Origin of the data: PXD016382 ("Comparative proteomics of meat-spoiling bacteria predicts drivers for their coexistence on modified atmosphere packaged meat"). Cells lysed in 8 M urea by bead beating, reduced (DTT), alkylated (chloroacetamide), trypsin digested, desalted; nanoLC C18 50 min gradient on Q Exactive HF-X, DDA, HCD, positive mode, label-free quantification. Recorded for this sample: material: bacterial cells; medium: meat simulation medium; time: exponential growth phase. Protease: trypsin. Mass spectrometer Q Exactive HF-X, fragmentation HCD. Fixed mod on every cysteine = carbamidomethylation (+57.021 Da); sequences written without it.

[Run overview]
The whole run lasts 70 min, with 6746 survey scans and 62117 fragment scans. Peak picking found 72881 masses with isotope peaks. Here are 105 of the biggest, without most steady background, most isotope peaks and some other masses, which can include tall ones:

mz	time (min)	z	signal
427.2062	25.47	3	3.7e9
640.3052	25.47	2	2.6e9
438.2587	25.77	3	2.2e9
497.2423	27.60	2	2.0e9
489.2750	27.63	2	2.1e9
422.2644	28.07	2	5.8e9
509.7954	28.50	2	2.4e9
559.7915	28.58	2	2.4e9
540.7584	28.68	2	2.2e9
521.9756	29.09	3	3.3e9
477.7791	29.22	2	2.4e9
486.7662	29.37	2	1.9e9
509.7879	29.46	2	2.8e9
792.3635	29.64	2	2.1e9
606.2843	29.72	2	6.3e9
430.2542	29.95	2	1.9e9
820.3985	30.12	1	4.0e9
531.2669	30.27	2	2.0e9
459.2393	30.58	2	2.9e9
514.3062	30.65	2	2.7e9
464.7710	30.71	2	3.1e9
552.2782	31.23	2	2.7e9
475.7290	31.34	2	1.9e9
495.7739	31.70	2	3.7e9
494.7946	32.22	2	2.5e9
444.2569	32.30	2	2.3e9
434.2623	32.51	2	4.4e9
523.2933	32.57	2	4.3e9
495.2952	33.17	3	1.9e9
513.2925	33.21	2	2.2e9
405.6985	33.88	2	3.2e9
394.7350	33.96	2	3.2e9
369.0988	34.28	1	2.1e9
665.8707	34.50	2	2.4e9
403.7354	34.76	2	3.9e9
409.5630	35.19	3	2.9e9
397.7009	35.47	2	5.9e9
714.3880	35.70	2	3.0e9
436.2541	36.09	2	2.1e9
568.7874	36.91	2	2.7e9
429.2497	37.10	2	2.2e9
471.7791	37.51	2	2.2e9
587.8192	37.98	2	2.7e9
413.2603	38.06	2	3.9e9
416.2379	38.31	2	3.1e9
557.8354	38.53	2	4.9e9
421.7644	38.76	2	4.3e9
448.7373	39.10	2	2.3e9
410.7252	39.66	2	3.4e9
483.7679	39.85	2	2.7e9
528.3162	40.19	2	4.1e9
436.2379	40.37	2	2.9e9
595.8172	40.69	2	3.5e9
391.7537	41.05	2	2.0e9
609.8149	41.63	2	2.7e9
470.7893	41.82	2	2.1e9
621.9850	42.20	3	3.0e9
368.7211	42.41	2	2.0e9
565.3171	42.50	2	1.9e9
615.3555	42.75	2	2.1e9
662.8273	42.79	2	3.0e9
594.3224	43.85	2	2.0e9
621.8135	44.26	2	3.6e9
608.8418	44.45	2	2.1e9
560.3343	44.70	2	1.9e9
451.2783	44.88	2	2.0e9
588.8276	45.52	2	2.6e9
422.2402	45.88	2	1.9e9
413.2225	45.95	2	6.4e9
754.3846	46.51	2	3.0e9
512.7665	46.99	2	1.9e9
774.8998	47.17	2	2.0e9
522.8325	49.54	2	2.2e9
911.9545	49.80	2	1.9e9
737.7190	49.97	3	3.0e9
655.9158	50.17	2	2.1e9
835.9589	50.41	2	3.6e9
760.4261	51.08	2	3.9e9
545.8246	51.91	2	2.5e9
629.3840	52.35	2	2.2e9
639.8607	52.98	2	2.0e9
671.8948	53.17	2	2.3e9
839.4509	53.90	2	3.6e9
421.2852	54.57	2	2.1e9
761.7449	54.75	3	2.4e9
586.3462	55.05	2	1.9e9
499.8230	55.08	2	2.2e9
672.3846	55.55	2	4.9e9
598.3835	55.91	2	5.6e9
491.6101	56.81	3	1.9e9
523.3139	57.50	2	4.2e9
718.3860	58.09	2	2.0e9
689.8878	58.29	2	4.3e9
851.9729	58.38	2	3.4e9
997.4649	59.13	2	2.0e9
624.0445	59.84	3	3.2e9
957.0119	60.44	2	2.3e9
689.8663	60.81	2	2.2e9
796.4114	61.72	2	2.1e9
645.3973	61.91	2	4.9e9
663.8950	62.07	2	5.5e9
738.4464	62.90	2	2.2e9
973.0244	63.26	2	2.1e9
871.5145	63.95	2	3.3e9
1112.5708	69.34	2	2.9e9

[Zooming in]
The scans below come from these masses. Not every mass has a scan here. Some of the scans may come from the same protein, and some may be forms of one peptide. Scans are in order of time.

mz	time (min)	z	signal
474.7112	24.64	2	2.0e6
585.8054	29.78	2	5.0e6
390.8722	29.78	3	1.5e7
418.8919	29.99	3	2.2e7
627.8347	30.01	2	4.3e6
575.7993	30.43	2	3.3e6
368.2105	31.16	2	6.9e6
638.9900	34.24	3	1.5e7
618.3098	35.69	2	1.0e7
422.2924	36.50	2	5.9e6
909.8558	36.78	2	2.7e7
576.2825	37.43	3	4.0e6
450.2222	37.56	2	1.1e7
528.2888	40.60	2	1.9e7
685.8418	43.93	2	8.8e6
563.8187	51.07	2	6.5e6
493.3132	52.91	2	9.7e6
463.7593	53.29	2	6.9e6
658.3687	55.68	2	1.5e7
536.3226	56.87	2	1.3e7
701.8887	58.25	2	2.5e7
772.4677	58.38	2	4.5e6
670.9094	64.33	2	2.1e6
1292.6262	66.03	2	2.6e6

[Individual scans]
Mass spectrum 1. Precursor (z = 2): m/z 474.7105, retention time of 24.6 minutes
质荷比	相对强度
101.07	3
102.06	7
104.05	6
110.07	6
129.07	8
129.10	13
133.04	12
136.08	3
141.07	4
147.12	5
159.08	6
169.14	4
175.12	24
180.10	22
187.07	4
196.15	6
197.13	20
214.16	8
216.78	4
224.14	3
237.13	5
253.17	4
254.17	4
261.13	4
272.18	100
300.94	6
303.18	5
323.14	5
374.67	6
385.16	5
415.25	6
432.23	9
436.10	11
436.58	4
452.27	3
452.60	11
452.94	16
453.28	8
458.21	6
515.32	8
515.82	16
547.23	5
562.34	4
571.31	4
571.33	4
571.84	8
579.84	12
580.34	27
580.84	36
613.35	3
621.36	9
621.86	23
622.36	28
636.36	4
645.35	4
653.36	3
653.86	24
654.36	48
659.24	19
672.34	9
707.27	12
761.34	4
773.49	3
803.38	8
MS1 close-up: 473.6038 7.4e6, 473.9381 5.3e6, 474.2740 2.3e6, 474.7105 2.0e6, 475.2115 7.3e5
Identified fragments: 101.07 (a(1)), 175.12 (y(1)), 214.16 (a(2)), 224.14 (b(2)-H2O), 272.18 (y(2)), 385.16 (b(3)-NH3), 547.23 (y(4)), 659.24 (b(5)-H2O), 707.27 (y(5))
Best candidate: QICCDPR, probability 99%

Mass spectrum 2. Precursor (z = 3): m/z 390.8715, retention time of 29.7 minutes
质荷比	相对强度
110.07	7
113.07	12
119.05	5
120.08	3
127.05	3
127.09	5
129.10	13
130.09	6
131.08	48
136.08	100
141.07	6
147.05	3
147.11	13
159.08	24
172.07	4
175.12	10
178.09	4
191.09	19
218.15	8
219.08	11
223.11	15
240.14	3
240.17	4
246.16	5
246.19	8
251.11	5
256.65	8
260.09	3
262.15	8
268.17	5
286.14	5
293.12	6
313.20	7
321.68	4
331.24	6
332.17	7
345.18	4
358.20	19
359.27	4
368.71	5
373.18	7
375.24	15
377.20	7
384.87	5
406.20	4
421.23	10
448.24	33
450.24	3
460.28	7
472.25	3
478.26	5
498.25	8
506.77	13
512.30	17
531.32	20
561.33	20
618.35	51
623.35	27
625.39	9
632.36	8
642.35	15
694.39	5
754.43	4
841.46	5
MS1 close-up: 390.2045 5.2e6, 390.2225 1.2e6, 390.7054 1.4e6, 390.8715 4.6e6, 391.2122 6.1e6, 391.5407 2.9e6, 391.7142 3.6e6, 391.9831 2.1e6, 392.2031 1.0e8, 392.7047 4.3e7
Identified fragments: 110.07 (immonium H), 131.08 (a(2)), 141.07 (b(2)-H2O), 159.08 (b(2)), 175.12 (y(1)), 256.65 (y(4)^2), 262.15 (y(2)), 313.20 (y(5)^2), 375.24 (y(3)), 384.87 (p-H2O^3), 421.23 (y(7)^2), 478.26 (y(8)^2), 498.25 (y(9)-NH3^2), 506.77 (y(9)^2), 512.30 (y(4)), 625.39 (y(5)), 754.43 (y(6)), 841.46 (y(7))
Best candidate: GTGNSELHLSR, probability 99%
Another precursor seems to contribute: M(ox)AIAMAR, charge 2, m/z 390.21; its peaks: 219.08 (b(2)), 246.16 (y(2)), 332.17 (b(3)), 377.20 (y(3)), 448.24 (y(4)), 561.33 (y(5)), 632.36 (y(6))

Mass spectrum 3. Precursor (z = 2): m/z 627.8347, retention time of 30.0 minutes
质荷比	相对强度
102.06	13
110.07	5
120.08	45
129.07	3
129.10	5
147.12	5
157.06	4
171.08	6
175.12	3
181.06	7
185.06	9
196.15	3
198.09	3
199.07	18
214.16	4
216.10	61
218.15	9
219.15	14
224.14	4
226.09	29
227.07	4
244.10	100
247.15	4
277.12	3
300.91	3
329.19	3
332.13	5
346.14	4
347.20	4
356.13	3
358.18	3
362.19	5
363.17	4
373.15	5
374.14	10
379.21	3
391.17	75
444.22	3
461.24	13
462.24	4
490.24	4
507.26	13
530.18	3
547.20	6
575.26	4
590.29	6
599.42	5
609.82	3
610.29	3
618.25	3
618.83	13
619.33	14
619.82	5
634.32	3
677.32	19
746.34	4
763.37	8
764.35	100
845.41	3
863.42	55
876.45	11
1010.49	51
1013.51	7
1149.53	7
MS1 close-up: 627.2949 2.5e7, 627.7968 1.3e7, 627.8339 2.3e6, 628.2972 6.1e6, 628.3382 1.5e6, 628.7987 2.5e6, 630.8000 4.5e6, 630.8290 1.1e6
Identified fragments: 102.06 (immonium E), 110.07 (immonium H), 175.12 (y(1)), 214.16 (a(2)), 224.14 (b(2)-H2O), 362.19 (b(3)-NH3), 379.21 (b(3)), 507.26 (y(8)^2), 618.83 (p-H2O^2), 619.33 (p-NH3^2), 634.32 (y(5)), 746.34 (y(6)-NH3), 763.37 (y(6)), 876.45 (y(7)), 1013.51 (y(8))
Best candidate: QIHLETEQTR, probability 90%
Another precursor seems to contribute: NEFVSSENEAK, charge 2, m/z 627.29; its peaks: 147.12 (y(1)), 218.15 (y(2)), 244.10 (b(2)), 347.20 (y(3)), 391.17 (b(3)), 461.24 (y(4)), 490.24 (b(4)), 590.29 (y(5)), 677.32 (y(6)), 764.35 (y(7)), 863.42 (y(8)), 1010.49 (y(9))

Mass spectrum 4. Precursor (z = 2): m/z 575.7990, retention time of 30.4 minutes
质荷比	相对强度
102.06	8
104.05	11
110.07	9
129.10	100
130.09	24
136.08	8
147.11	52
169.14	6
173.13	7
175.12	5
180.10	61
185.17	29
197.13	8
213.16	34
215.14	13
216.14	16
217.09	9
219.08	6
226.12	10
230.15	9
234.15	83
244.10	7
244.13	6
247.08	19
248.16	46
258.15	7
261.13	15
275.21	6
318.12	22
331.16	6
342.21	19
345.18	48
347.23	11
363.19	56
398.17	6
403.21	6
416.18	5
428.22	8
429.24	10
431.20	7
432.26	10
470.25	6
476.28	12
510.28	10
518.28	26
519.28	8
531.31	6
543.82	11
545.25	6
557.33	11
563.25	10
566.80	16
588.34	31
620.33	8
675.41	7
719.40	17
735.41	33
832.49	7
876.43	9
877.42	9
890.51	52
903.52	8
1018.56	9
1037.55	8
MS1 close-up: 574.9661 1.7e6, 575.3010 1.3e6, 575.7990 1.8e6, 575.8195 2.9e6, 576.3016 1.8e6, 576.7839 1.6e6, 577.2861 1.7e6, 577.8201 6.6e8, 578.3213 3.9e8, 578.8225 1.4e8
Identified fragments: 129.10 (y(1)-H2O), 130.09 (y(1)-NH3), 147.11 (y(1)), 230.15 (y(2)-H2O), 248.16 (y(2)), 347.23 (y(3)), 398.17 (b(4)-H2O), 416.18 (b(4)), 518.28 (y(10)^2), 545.25 (b(5)-H2O), 563.25 (b(5)), 566.80 (p-H2O^2), 588.34 (y(6)), 735.41 (y(7))
Best candidate: DGDKFGPSVTK, probability 99%

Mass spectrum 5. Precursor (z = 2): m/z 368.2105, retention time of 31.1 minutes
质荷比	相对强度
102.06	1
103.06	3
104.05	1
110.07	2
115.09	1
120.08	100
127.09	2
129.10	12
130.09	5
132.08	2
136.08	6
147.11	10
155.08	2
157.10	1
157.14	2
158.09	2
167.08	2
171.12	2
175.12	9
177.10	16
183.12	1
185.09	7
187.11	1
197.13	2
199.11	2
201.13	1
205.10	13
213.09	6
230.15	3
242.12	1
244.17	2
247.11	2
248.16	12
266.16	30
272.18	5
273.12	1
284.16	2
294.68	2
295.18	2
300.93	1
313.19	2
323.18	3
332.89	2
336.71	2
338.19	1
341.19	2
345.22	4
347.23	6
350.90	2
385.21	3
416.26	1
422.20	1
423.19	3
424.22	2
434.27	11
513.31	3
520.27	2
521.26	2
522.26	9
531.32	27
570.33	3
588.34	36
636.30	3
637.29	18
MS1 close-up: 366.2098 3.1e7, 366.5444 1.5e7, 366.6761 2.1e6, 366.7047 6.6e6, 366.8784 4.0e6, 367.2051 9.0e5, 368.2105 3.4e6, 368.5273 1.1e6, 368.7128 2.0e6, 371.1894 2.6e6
Relative to scan 4, this peptide measures about 415.18 Da lighter. Recurring here: that scan's y(1), y(2), y(3) and y(6).
Identified fragments: 120.08 (immonium F), 127.09 (int(GP-CO)), 129.10 (y(1)-H2O), 130.09 (y(1)-NH3), 147.11 (y(1)), 155.08 (int(GP)), 157.10 (int(PS-CO)), 167.08 (int(PS-H2O)), 177.10 (a(2)), 183.12 (int(VT-H2O)), 185.09 (int(PS)), 187.11 (int(SV)), 201.13 (int(VT)), 205.10 (b(2)), 230.15 (y(2)-H2O), 242.12 (int(GPS)), 248.16 (y(2)), 266.16 (y(5)^2), 284.16 (int(PSV)), 294.68 (y(6)^2), 347.23 (y(3)), 385.21 (int(PSVT)), 416.26 (y(4)-H2O), 434.27 (y(4)), 513.31 (y(5)-H2O), 531.32 (y(5)), 570.33 (y(6)-H2O), 588.34 (y(6))
Best candidate: FGPSVTK, probability 99%

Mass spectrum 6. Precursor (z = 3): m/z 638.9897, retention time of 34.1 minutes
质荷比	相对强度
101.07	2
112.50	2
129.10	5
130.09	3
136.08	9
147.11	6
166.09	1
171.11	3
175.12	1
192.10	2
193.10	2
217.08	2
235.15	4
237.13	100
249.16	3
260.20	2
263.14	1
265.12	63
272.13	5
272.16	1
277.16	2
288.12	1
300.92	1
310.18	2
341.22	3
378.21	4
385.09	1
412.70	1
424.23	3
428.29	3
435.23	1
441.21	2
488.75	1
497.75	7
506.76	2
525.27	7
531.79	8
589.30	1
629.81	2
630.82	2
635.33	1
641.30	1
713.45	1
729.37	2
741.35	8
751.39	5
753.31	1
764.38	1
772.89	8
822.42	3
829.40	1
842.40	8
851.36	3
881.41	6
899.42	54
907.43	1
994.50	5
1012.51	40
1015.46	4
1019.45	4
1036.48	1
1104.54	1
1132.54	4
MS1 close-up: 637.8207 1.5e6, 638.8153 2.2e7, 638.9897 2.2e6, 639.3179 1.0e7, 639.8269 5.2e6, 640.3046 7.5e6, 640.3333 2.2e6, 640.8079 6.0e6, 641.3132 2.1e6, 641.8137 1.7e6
Identified fragments: 101.07 (immonium Q), 175.12 (y(1)), 272.13 (b(3)), 635.33 (y(10)^2), 729.37 (y(12)^2), 751.39 (y(6)), 772.89 (y(13)^2), 822.42 (y(14)^2), 1019.45 (b(10)-NH3), 1036.48 (b(10))
Best candidate: GDVVSSTFDQKPENHVR, probability 90%
Another precursor seems to contribute: TYIGTTDTNYK, charge 2, m/z 638.82; its peaks: 147.11 (y(1)), 265.12 (b(2)), 310.18 (y(2)), 378.21 (b(3)), 424.23 (y(3)), 435.23 (b(4)), 525.27 (y(4)), 741.35 (y(6)), 842.40 (y(7)), 899.42 (y(8)), 1012.51 (y(9))

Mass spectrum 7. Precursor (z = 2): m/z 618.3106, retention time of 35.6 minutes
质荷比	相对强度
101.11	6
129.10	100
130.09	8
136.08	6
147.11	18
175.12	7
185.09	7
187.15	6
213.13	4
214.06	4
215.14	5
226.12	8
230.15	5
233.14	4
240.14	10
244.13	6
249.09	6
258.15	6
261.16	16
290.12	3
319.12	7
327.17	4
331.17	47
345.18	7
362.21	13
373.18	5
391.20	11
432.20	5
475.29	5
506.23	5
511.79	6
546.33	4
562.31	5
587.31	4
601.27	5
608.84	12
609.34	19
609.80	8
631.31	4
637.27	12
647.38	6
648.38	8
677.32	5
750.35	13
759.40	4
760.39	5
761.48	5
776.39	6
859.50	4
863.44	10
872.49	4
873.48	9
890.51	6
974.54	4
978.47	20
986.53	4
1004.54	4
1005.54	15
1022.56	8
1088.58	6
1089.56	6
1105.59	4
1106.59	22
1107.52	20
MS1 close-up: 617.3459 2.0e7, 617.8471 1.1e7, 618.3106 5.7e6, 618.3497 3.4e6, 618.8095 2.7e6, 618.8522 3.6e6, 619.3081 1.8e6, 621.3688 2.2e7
Identified fragments: 101.11 (a(1)), 175.12 (y(1)), 230.15 (a(2)), 240.14 (b(2)-H2O), 258.15 (b(2)), 345.18 (a(3)), 373.18 (b(3)), 391.20 (y(3)), 506.23 (y(4)), 637.27 (y(5)), 750.35 (y(6)), 863.44 (y(7)), 978.47 (y(8))
Best candidate: KEDLLMDSER, probability 99%
Another precursor seems to contribute: KTDELTALTNK, charge 2, m/z 617.35; its peaks: 147.11 (y(1)), 261.16 (y(2)), 362.21 (y(3)), 475.29 (y(4)), 546.33 (y(5)), 587.31 (b(5)), 647.38 (y(6)), 759.40 (b(7)), 1004.54 (y(9)), 1105.59 (y(10))

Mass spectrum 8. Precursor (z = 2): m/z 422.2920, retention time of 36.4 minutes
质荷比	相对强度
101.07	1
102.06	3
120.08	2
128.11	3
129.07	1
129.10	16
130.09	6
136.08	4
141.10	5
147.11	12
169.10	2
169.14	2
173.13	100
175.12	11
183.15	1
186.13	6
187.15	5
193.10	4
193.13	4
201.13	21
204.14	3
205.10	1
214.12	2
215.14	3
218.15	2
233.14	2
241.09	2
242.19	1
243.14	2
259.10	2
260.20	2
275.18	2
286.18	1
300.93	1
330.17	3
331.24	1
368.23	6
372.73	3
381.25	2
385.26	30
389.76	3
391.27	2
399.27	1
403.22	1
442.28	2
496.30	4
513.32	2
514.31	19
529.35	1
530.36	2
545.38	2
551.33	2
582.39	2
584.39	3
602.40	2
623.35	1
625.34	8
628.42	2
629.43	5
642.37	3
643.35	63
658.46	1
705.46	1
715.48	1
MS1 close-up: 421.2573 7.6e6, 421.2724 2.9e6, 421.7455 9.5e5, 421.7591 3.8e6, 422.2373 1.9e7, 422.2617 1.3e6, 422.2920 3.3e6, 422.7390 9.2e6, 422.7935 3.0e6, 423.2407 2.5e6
Identified fragments: 129.10 (y(1)-H2O), 130.09 (y(1)-NH3), 147.11 (y(1)), 186.13 (y(2)-H2O), 204.14 (y(2)), 242.19 (b(2)), 584.39 (y(6)-H2O), 602.40 (y(6)), 715.48 (y(7))
Best candidate: KITIAIGK, probability 65%; alternatively anything else, probability 35%
Another precursor seems to contribute: SLEEPLR, charge 2, m/z 422.24; its peaks: 175.12 (y(1)), 201.13 (b(2)), 330.17 (b(3)), 385.26 (y(3)), 514.31 (y(4)), 643.35 (y(5))

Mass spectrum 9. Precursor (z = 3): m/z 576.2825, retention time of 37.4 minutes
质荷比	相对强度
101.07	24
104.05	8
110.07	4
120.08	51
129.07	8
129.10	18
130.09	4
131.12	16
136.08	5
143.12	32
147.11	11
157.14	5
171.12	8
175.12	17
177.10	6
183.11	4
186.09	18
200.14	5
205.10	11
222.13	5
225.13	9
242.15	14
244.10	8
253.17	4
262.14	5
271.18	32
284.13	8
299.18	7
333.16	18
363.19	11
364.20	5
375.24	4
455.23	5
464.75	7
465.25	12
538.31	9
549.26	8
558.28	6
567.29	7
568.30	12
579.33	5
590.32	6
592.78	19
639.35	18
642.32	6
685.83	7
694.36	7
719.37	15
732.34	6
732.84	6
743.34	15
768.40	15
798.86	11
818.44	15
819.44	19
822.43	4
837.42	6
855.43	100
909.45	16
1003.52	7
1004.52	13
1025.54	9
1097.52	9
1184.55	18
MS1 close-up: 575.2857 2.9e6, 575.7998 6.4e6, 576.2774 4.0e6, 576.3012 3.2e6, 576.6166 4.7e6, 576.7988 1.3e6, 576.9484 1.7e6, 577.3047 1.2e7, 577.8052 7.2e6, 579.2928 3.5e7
Identified fragments: 101.07 (immonium Q), 104.05 (immonium M), 120.08 (immonium F), 175.12 (y(1)), 225.13 (b(2)-NH3), 242.15 (b(2)), 455.23 (y(7)^2), 549.26 (y(9)^2), 579.33 (y(4)), 592.78 (y(10)^2), 642.32 (y(11)^2), 685.83 (y(12)^2), 694.36 (y(5)), 743.34 (y(13)^2), 798.86 (y(14)-NH3^2), 822.43 (y(6)), 909.45 (y(7)), 1097.52 (y(9)), 1184.55 (y(10))
Best candidate: IQDSVSGMSQDEFKR, probability 99%
Another precursor seems to contribute: FGQVENITDK, charge 2, m/z 575.80; its peaks: 147.11 (y(1)), 205.10 (b(2)), 262.14 (y(2)), 333.16 (b(3)), 363.19 (y(3)), 590.32 (y(5)), 719.37 (y(6)), 818.44 (y(7)), 1003.52 (y(9))

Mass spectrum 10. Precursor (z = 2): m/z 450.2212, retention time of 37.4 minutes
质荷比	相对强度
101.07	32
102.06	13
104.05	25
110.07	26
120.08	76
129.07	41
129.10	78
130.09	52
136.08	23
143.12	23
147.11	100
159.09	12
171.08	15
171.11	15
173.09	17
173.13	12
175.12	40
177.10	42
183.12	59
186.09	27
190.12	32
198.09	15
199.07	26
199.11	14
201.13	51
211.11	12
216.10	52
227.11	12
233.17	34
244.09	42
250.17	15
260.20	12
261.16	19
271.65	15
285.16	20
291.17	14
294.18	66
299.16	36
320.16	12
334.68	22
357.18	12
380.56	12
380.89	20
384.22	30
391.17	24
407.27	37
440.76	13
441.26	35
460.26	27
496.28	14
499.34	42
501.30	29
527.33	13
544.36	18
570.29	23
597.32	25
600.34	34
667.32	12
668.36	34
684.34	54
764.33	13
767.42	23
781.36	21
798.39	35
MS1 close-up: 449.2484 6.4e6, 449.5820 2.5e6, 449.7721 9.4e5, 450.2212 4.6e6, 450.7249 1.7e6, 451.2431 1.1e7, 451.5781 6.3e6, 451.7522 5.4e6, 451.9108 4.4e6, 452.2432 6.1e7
Identified fragments: 102.06 (immonium E), 120.08 (immonium F), 129.10 (y(1)-H2O), 130.09 (y(1)-NH3), 147.11 (y(1)), 198.09 (b(2)-H2O), 199.07 (b(2)-NH3), 216.10 (b(2)), 294.18 (y(2)), 391.17 (int(NEF)), 441.26 (y(3)), 667.32 (y(5)-NH3), 684.34 (y(5)), 781.36 (y(6)-NH3), 798.39 (y(6))
Best candidate: TNNEFFK, probability 99%

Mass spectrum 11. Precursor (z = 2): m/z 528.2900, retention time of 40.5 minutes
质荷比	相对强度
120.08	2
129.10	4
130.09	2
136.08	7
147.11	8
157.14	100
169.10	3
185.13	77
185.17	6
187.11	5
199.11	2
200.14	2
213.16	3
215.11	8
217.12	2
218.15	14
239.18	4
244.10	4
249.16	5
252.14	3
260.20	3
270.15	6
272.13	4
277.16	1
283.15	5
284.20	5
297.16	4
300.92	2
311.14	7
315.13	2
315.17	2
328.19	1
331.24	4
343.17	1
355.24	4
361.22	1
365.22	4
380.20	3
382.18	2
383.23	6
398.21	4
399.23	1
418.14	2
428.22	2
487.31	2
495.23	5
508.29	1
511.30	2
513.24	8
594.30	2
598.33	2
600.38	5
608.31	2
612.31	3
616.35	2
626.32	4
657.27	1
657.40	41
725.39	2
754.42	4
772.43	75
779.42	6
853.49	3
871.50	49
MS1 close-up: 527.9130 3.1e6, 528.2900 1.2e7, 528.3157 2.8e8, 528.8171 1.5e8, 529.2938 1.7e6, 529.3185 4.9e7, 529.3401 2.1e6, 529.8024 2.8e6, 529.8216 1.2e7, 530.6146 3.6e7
Identified fragments: none
Best candidate: no peptide assigned

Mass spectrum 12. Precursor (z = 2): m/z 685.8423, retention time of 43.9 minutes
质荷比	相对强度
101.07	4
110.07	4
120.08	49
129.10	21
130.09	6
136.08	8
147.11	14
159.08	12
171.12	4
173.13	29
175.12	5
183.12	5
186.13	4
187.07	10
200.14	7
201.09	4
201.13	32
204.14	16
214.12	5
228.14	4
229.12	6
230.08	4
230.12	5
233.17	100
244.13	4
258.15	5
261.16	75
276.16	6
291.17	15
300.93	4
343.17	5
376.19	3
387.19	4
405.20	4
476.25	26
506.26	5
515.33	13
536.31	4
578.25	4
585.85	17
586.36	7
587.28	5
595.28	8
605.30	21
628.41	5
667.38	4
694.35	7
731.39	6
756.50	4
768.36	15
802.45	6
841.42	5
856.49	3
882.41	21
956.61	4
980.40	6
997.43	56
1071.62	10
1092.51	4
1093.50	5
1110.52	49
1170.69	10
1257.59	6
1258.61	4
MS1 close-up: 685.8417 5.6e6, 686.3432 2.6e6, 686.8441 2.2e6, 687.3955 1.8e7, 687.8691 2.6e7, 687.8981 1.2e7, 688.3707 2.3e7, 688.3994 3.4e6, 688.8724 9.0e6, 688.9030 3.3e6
Identified fragments: 101.07 (immonium Q), 120.08 (immonium F), 129.10 (y(1)-H2O), 130.09 (y(1)-NH3), 136.08 (immonium Y), 147.11 (y(1)), 159.08 (int(EG-CO)), 186.13 (y(2)-H2O), 187.07 (int(EG)), 201.13 (int(ID-CO)), 204.14 (y(2)), 229.12 (int(ID)), 230.08 (int(DN)), 233.17 (a(2)), 261.16 (b(2)), 291.17 (y(3)), 343.17 (int(IDN)), 376.19 (int(FID)), 476.25 (y(5)), 587.28 (y(6)-H2O), 605.30 (y(6)), 768.36 (y(7)), 882.41 (y(8)), 980.40 (y(9)-NH3), 997.43 (y(9)), 1092.51 (y(10)-H2O), 1093.50 (y(10)-NH3), 1110.52 (y(10)), 1257.59 (y(11))
Best candidate: LFIDNYEGQSGK, probability 99%

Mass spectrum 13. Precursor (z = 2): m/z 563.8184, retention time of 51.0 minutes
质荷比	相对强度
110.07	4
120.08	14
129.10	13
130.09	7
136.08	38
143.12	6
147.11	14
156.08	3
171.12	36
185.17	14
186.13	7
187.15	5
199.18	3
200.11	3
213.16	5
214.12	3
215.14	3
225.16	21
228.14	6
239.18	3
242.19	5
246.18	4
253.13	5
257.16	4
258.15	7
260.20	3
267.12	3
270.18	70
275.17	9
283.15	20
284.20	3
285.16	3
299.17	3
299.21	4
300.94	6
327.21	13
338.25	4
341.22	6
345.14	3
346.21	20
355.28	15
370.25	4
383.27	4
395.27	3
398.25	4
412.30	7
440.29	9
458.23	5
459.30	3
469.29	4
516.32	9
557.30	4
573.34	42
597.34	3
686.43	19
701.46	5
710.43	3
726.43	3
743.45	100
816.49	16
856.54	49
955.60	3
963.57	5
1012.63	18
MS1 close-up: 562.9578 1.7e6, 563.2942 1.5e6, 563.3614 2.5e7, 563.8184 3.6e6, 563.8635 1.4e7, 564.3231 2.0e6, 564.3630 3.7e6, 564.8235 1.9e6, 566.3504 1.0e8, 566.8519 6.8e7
Identified fragments: 120.08 (immonium F), 129.10 (y(1)-H2O), 130.09 (y(1)-NH3), 136.08 (immonium Y), 147.11 (y(1)), 242.19 (y(2)-H2O), 260.20 (y(2)), 283.15 (a(2)), 701.46 (y(6)), 816.49 (y(7)), 963.57 (y(8))
Best candidate: YFDTQLVLK, probability 99%
Another precursor seems to contribute: IGVIGLGGIAQK, charge 2, m/z 563.36; its peaks: 171.12 (b(2)), 270.18 (b(3)), 275.17 (y(2)), 346.21 (y(3)), 383.27 (b(4)), 440.29 (b(5)), 459.30 (y(4)), 516.32 (y(5)), 573.34 (y(6)), 686.43 (y(7)), 743.45 (y(8)), 856.54 (y(9)), 955.60 (y(10)), 1012.63 (y(11))

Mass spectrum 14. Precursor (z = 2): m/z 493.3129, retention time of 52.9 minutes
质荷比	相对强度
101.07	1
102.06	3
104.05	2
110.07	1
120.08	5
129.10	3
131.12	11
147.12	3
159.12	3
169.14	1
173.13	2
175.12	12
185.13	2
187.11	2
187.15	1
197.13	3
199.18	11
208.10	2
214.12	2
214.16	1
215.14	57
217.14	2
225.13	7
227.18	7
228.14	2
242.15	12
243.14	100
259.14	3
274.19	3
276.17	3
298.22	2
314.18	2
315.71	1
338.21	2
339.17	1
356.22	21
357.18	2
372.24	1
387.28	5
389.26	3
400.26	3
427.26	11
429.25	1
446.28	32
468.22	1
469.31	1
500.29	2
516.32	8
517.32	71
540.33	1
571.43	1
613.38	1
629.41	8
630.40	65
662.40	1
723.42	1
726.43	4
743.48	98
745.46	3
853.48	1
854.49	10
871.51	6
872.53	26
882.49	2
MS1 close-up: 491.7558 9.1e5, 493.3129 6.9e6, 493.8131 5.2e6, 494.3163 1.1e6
Identified fragments: 102.06 (immonium E), 175.12 (y(1)), 185.13 (int(LA)), 199.18 (int(IL-CO)), 215.14 (a(2)), 225.13 (b(2)-H2O), 227.18 (int(IL)), 242.15 (int(LAG)), 243.14 (b(2)), 259.14 (y(2)-NH3), 276.17 (y(2)), 298.22 (int(ILA)), 315.71 (y(6)^2), 338.21 (b(3)-H2O), 356.22 (b(3)), 389.26 (y(3)), 429.25 (y(4)-NH3), 446.28 (y(4)), 469.31 (b(4)), 500.29 (y(5)-NH3), 517.32 (y(5)), 613.38 (y(6)-NH3), 630.40 (y(6)), 743.48 (y(7)), 872.53 (y(8))
Best candidate: IEILAGLTR, probability 99%

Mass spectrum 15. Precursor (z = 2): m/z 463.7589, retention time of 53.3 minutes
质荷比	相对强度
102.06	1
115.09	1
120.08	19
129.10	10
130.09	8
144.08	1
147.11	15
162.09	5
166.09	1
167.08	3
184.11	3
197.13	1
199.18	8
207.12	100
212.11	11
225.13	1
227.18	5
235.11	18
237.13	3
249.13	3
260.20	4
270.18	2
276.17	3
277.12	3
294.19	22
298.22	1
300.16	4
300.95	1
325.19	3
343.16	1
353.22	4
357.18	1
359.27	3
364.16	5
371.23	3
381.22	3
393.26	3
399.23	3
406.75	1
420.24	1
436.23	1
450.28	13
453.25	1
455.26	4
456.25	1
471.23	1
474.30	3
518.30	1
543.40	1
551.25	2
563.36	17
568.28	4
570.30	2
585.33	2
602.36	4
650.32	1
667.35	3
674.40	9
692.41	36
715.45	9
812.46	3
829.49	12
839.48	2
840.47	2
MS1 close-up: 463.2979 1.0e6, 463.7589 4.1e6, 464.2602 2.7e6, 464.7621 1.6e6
Identified fragments: 102.06 (immonium E), 120.08 (immonium F), 129.10 (y(1)-H2O), 130.09 (y(1)-NH3), 147.11 (y(1)), 207.12 (a(2)), 235.11 (b(2)), 249.13 (int(FE-CO)), 270.18 (int(LGV)), 276.17 (y(2)-H2O), 277.12 (int(FE)), 294.19 (y(2)), 300.16 (int(ELG)), 364.16 (b(3)), 393.26 (y(3)), 399.23 (int(ELGV)), 420.24 (y(7)^2), 450.28 (y(4)), 563.36 (y(5)), 674.40 (y(6)-H2O), 692.41 (y(6)), 839.48 (y(7))
Best candidate: SFELGVFK, probability 99%

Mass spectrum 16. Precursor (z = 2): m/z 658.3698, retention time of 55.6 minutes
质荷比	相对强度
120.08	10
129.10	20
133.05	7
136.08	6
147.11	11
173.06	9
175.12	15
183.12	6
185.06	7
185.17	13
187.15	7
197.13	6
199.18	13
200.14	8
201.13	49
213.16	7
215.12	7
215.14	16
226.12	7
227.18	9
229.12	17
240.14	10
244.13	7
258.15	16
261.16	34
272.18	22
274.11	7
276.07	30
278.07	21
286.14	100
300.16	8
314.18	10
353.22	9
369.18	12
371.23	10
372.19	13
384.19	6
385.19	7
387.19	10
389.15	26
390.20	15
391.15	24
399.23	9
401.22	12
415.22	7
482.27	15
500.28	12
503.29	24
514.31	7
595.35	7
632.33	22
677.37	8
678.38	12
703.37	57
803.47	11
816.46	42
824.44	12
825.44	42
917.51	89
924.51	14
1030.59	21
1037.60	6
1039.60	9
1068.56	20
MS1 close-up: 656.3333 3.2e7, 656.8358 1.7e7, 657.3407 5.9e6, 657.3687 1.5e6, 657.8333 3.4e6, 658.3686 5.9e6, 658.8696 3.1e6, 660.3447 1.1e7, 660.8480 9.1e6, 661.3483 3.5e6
Identified fragments: 129.10 (y(1)-H2O), 147.11 (y(1)), 173.06 (b(2)), 187.15 (int(LT-CO)), 197.13 (int(LT-H2O)), 199.18 (int(LL-CO)), 201.13 (int(DL-CO)), 215.14 (int(LT)), 227.18 (int(LL)), 229.12 (int(DL)), 244.13 (y(2)-NH3), 258.15 (a(3)), 261.16 (y(2)), 286.14 (b(3)), 314.18 (int(LAE)), 371.23 (a(4)), 372.19 (y(3)-H2O), 390.20 (y(3)), 399.23 (b(4)), 415.22 (int(TLAE)), 482.27 (b(5)-H2O), 500.28 (b(5)), 503.29 (y(4)), 595.35 (b(6)-H2O), 632.33 (y(5)), 703.37 (y(6)), 816.46 (y(7)), 917.51 (y(8)), 1030.59 (y(9))
Best candidate: GDLLTLAELENK, probability 99%

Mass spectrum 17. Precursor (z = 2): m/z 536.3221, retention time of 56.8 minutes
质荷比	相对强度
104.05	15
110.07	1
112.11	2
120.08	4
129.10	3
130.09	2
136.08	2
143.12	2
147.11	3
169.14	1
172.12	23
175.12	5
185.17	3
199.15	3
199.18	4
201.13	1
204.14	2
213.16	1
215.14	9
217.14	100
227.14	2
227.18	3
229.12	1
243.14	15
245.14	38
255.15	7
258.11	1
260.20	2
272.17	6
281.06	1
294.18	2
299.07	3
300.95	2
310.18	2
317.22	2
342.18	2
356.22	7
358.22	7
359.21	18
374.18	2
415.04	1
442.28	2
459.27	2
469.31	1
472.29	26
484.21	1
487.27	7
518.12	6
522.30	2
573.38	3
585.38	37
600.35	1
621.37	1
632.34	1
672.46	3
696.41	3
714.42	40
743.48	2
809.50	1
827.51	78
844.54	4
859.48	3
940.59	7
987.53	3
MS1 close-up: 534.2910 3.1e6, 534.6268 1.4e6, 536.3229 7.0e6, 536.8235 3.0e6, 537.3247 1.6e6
Identified fragments: 104.05 (immonium M), 175.12 (y(1)), 199.18 (int(IL-CO)), 201.13 (int(LS)), 215.14 (int(LE-CO)), 217.14 (a(2)), 227.18 (int(IL)), 243.14 (int(LE)), 245.14 (b(2)), 255.15 (y(2)-NH3), 272.17 (y(2)), 342.18 (y(3)-NH3), 356.22 (int(ILE)), 358.22 (b(3)), 359.21 (y(3)), 459.27 (a(4)), 469.31 (int(ILEI)), 472.29 (y(4)), 487.27 (b(4)), 585.38 (y(5)), 600.35 (b(5)), 696.41 (y(6)-H2O), 714.42 (y(6)), 809.50 (y(7)-H2O), 827.51 (y(7)), 940.59 (y(8))
Best candidate: MILEILSPR, probability 99%

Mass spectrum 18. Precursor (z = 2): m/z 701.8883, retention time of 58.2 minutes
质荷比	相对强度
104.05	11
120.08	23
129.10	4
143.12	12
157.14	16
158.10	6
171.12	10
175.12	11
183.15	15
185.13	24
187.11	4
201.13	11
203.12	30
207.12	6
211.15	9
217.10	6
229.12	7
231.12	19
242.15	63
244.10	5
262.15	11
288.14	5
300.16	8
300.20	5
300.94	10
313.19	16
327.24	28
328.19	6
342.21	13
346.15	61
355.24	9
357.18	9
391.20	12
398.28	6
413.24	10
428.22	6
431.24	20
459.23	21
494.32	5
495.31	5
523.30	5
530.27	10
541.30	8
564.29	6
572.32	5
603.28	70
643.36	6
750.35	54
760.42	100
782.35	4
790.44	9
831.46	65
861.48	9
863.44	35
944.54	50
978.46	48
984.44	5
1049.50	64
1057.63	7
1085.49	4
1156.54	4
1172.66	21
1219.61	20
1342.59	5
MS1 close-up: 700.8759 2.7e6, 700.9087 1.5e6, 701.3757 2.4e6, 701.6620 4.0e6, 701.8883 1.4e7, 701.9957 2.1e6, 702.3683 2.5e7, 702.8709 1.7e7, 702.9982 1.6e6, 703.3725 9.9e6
Identified fragments: 104.05 (immonium M), 120.08 (immonium F), 175.12 (y(1)), 203.12 (a(2)), 231.12 (b(2)), 328.19 (int(VDI)), 342.21 (int(DIL)), 346.15 (b(3)), 413.24 (int(DILA)), 431.24 (a(4)), 459.23 (b(4)), 564.29 (y(5)), 572.32 (b(5)), 643.36 (b(6)), 760.42 (y(7)), 831.46 (y(8)), 944.54 (y(9)), 1057.63 (y(10)), 1172.66 (y(11))
Best candidate: MVDILAPVGFGQR, probability 99%
Another precursor seems to contribute: LAGLADLFPDESR, charge 2, m/z 702.37; its peaks: 185.13 (b(2)), 242.15 (b(3)), 262.15 (y(2)), 355.24 (b(4)), 391.20 (y(3)), 541.30 (b(6)), 603.28 (y(5)), 750.35 (y(6)), 863.44 (y(7)), 978.46 (y(8)), 1049.50 (y(9)), 1219.61 (y(11))

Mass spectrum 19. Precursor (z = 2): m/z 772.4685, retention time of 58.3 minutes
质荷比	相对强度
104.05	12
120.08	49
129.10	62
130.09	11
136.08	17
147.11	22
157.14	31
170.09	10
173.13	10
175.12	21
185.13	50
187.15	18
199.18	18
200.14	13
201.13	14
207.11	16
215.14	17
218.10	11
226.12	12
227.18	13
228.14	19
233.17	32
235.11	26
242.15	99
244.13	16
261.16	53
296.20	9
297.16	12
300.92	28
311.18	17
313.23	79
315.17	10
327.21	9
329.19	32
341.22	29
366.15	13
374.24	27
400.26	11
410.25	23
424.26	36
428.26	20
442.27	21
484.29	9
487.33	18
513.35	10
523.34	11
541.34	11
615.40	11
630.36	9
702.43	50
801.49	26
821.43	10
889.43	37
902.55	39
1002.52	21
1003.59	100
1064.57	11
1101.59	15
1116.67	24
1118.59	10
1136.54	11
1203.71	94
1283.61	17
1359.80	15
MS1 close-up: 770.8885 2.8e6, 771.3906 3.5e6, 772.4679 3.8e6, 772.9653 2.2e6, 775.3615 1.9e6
Identified fragments: 129.10 (y(1)-H2O), 130.09 (y(1)-NH3), 147.11 (y(1)), 157.14 (a(2)), 173.13 (int(SI-CO)), 185.13 (b(2)), 187.15 (int(IT-CO)), 199.18 (int(IL-CO)), 200.14 (int(LN-CO)), 201.13 (int(SI)), 215.14 (int(IT)), 227.18 (int(IL)), 228.14 (int(LN)), 242.15 (b(3)), 244.13 (y(2)-NH3), 261.16 (y(2)), 297.16 (int(VSQ-H2O)), 311.18 (int(SQI-H2O)), 313.23 (a(4)), 315.17 (int(VSQ)), 329.19 (int(SQI)), 341.22 (b(4)), 374.24 (y(3)), 400.26 (a(5)), 410.25 (b(5)-H2O), 428.26 (b(5)), 442.27 (int(SQIL)), 487.33 (y(4)), 513.35 (a(6)), 523.34 (b(6)-H2O), 541.34 (b(6)), 615.40 (y(5)), 702.43 (y(6)), 801.49 (y(7)), 902.55 (y(8)), 1003.59 (y(9)), 1116.67 (y(10)), 1203.71 (y(11)), 1359.80 (y(13))
Best candidate: LAGVSITTVSQILNK, probability 99%

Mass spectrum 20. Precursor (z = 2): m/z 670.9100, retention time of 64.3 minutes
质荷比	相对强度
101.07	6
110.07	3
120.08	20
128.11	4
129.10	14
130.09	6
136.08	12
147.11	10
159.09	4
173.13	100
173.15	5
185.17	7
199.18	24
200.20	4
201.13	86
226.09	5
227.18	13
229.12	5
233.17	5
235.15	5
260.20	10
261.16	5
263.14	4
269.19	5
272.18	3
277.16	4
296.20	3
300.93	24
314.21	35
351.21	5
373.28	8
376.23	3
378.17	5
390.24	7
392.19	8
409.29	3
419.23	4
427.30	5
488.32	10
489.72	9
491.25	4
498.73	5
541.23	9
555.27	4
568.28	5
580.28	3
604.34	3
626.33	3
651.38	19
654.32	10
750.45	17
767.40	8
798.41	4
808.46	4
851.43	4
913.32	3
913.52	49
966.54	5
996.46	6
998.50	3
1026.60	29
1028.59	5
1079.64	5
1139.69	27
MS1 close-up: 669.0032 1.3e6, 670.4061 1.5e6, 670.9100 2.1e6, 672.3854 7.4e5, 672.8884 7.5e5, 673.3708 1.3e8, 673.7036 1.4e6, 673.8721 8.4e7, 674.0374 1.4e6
Identified fragments: 129.10 (y(1)-H2O), 130.09 (y(1)-NH3), 136.08 (immonium Y), 147.11 (y(1)), 173.13 (a(2)), 199.18 (int(IL-CO)), 201.13 (b(2)), 227.18 (int(IL)), 229.12 (int(DI)), 235.15 (int(YV-CO)), 260.20 (y(2)), 263.14 (int(YV)), 277.16 (int(LY)), 296.20 (b(3)-H2O), 314.21 (b(3)), 373.28 (y(3)), 376.23 (int(LYV)), 378.17 (int(VYD)), 390.24 (int(ILY)), 392.19 (int(YDI)), 409.29 (b(4)-H2O), 427.30 (b(4)), 488.32 (y(4)), 651.38 (y(5)), 750.45 (y(6)), 913.52 (y(7)), 1026.60 (y(8)), 1139.69 (y(9))
Best candidate: TVILYVYDILK as its M+1 isotope, probability 99%

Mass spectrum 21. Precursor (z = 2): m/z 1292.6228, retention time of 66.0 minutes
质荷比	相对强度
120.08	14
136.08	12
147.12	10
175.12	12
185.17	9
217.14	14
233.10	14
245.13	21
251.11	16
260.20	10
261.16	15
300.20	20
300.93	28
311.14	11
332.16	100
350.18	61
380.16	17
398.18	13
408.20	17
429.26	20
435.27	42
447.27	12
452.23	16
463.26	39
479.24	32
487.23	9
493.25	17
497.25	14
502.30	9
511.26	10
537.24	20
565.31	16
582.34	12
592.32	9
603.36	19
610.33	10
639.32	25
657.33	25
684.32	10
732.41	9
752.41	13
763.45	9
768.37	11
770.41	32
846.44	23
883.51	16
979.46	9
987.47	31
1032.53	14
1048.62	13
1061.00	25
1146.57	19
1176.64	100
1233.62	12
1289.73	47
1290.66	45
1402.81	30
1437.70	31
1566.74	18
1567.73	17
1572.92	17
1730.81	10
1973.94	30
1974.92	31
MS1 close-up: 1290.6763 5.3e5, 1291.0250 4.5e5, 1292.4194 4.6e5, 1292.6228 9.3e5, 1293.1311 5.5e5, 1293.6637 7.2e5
Identified fragments: 120.08 (immonium F), 136.08 (immonium Y), 147.12 (y(1)), 233.10 (b(2)-H2O), 251.11 (b(2)), 260.20 (y(2)), 300.20 (int(SVI)), 332.16 (b(3)-H2O), 350.18 (b(3)), 408.20 (int(PFY)), 435.27 (a(4)), 447.27 (int(SVIF)), 463.26 (b(4)), 502.30 (y(4)), 537.24 (int(PFYE)), 582.34 (a(5)), 592.32 (b(5)-H2O), 603.36 (y(5)), 610.33 (b(5)), 684.32 (int(PFYEF)), 732.41 (y(6)), 846.44 (y(7)), 987.47 (y(16)^2), 1032.53 (y(8)), 1061.00 (y(17)^2), 1146.57 (b(9)), 1437.70 (b(12)), 1566.74 (y(13)), 1973.94 (y(16))
Best candidate: YSVIFPFYEFGSNWNETNQLK as its M+1 isotope, probability 85%; alternatively anything else, probability 15%

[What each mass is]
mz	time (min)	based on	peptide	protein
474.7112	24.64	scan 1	QICCDPR	Helicase SNF2 (A0A7Z8CYR9)
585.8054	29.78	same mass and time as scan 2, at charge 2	GTGNSELHLSR	rho
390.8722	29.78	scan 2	GTGNSELHLSR	rho
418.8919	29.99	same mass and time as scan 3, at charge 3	QIHLETEQTR	rho
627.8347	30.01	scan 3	QIHLETEQTR	rho
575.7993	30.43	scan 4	DGDKFGPSVTK	AI-2E family transporter (A0AAW8RGZ7)
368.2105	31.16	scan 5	FGPSVTK	AI-2E family transporter (A0AAW8RGZ7)
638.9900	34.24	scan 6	GDVVSSTFDQKPENHVR	rho
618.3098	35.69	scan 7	KEDLLMDSER	rho
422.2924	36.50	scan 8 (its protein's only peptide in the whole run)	KITIAIGK (uncertain)	PucR family transcriptional regulator (A0A2X0QQ81), if the peptide is right (rests on one peptide)
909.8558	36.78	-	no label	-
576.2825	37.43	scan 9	IQDSVSGMSQDEFKR	Helicase SNF2 (A0A7Z8CYR9)
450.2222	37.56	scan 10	TNNEFFK	rho
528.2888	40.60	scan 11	no label	-
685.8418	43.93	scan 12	LFIDNYEGQSGK	Helicase SNF2 (A0A7Z8CYR9)
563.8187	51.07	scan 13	YFDTQLVLK	LacI family transcriptional regulator (A0A2R8A2K4)
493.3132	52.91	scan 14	IEILAGLTR	Helicase SNF2 (A0A7Z8CYR9)
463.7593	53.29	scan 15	SFELGVFK	UPF0398 protein CKN69_10365 (A0A7Z8G3K9)
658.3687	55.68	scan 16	GDLLTLAELENK	rho
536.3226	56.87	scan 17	MILEILSPR	UPF0316 protein CKN69_01605 (A0A2R7ZYN0)
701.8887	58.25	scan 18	MVDILAPVGFGQR	rho
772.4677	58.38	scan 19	LAGVSITTVSQILNK	LacI family transcriptional regulator (A0A2R8A2K4)
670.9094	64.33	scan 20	TVILYVYDILK as its M+1 isotope	AI-2E family transporter (A0AAW8RGZ7)
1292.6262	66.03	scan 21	YSVIFPFYEFGSNWNETNQLK as its M+1 isotope	UPF0398 protein CKN69_10365 (A0A7Z8G3K9)

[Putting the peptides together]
- Scans 1, 9, 12 and 14: 4 peptides of Helicase SNF2 (CKN69_09400, A0A7Z8CYR9). These scans cover residues 857-871, 874-882 and 885-903 of its 1077 residues.
- Scans 2, 3, 6, 7, 10, 16 and 18: 7 peptides of Transcription termination factor Rho (rho, A0A2R7ZVK2). These scans cover residues 2-13, 147-156, 161-173, 225-241, 337-347, 367-376 and 407-413 of its 431 residues.
- Scans 4, 5 and 20: 3 peptides of AI-2E family transporter (MX635_13755, A0AAW8RGZ7). These scans cover residues 186-196 and 346-356 of its 370 residues.
- Scans 13 and 19: 2 peptides of LacI family transcriptional regulator (CKN69_06000, A0A2R8A2K4). These scans cover residues 11-25 and 320-328 of its 337 residues.
- Scans 15 and 21: 2 peptides of UPF0398 protein CKN69_10365 (CKN69_10365, A0A7Z8G3K9). These scans cover residues 11-18 and 75-95 of its 178 residues.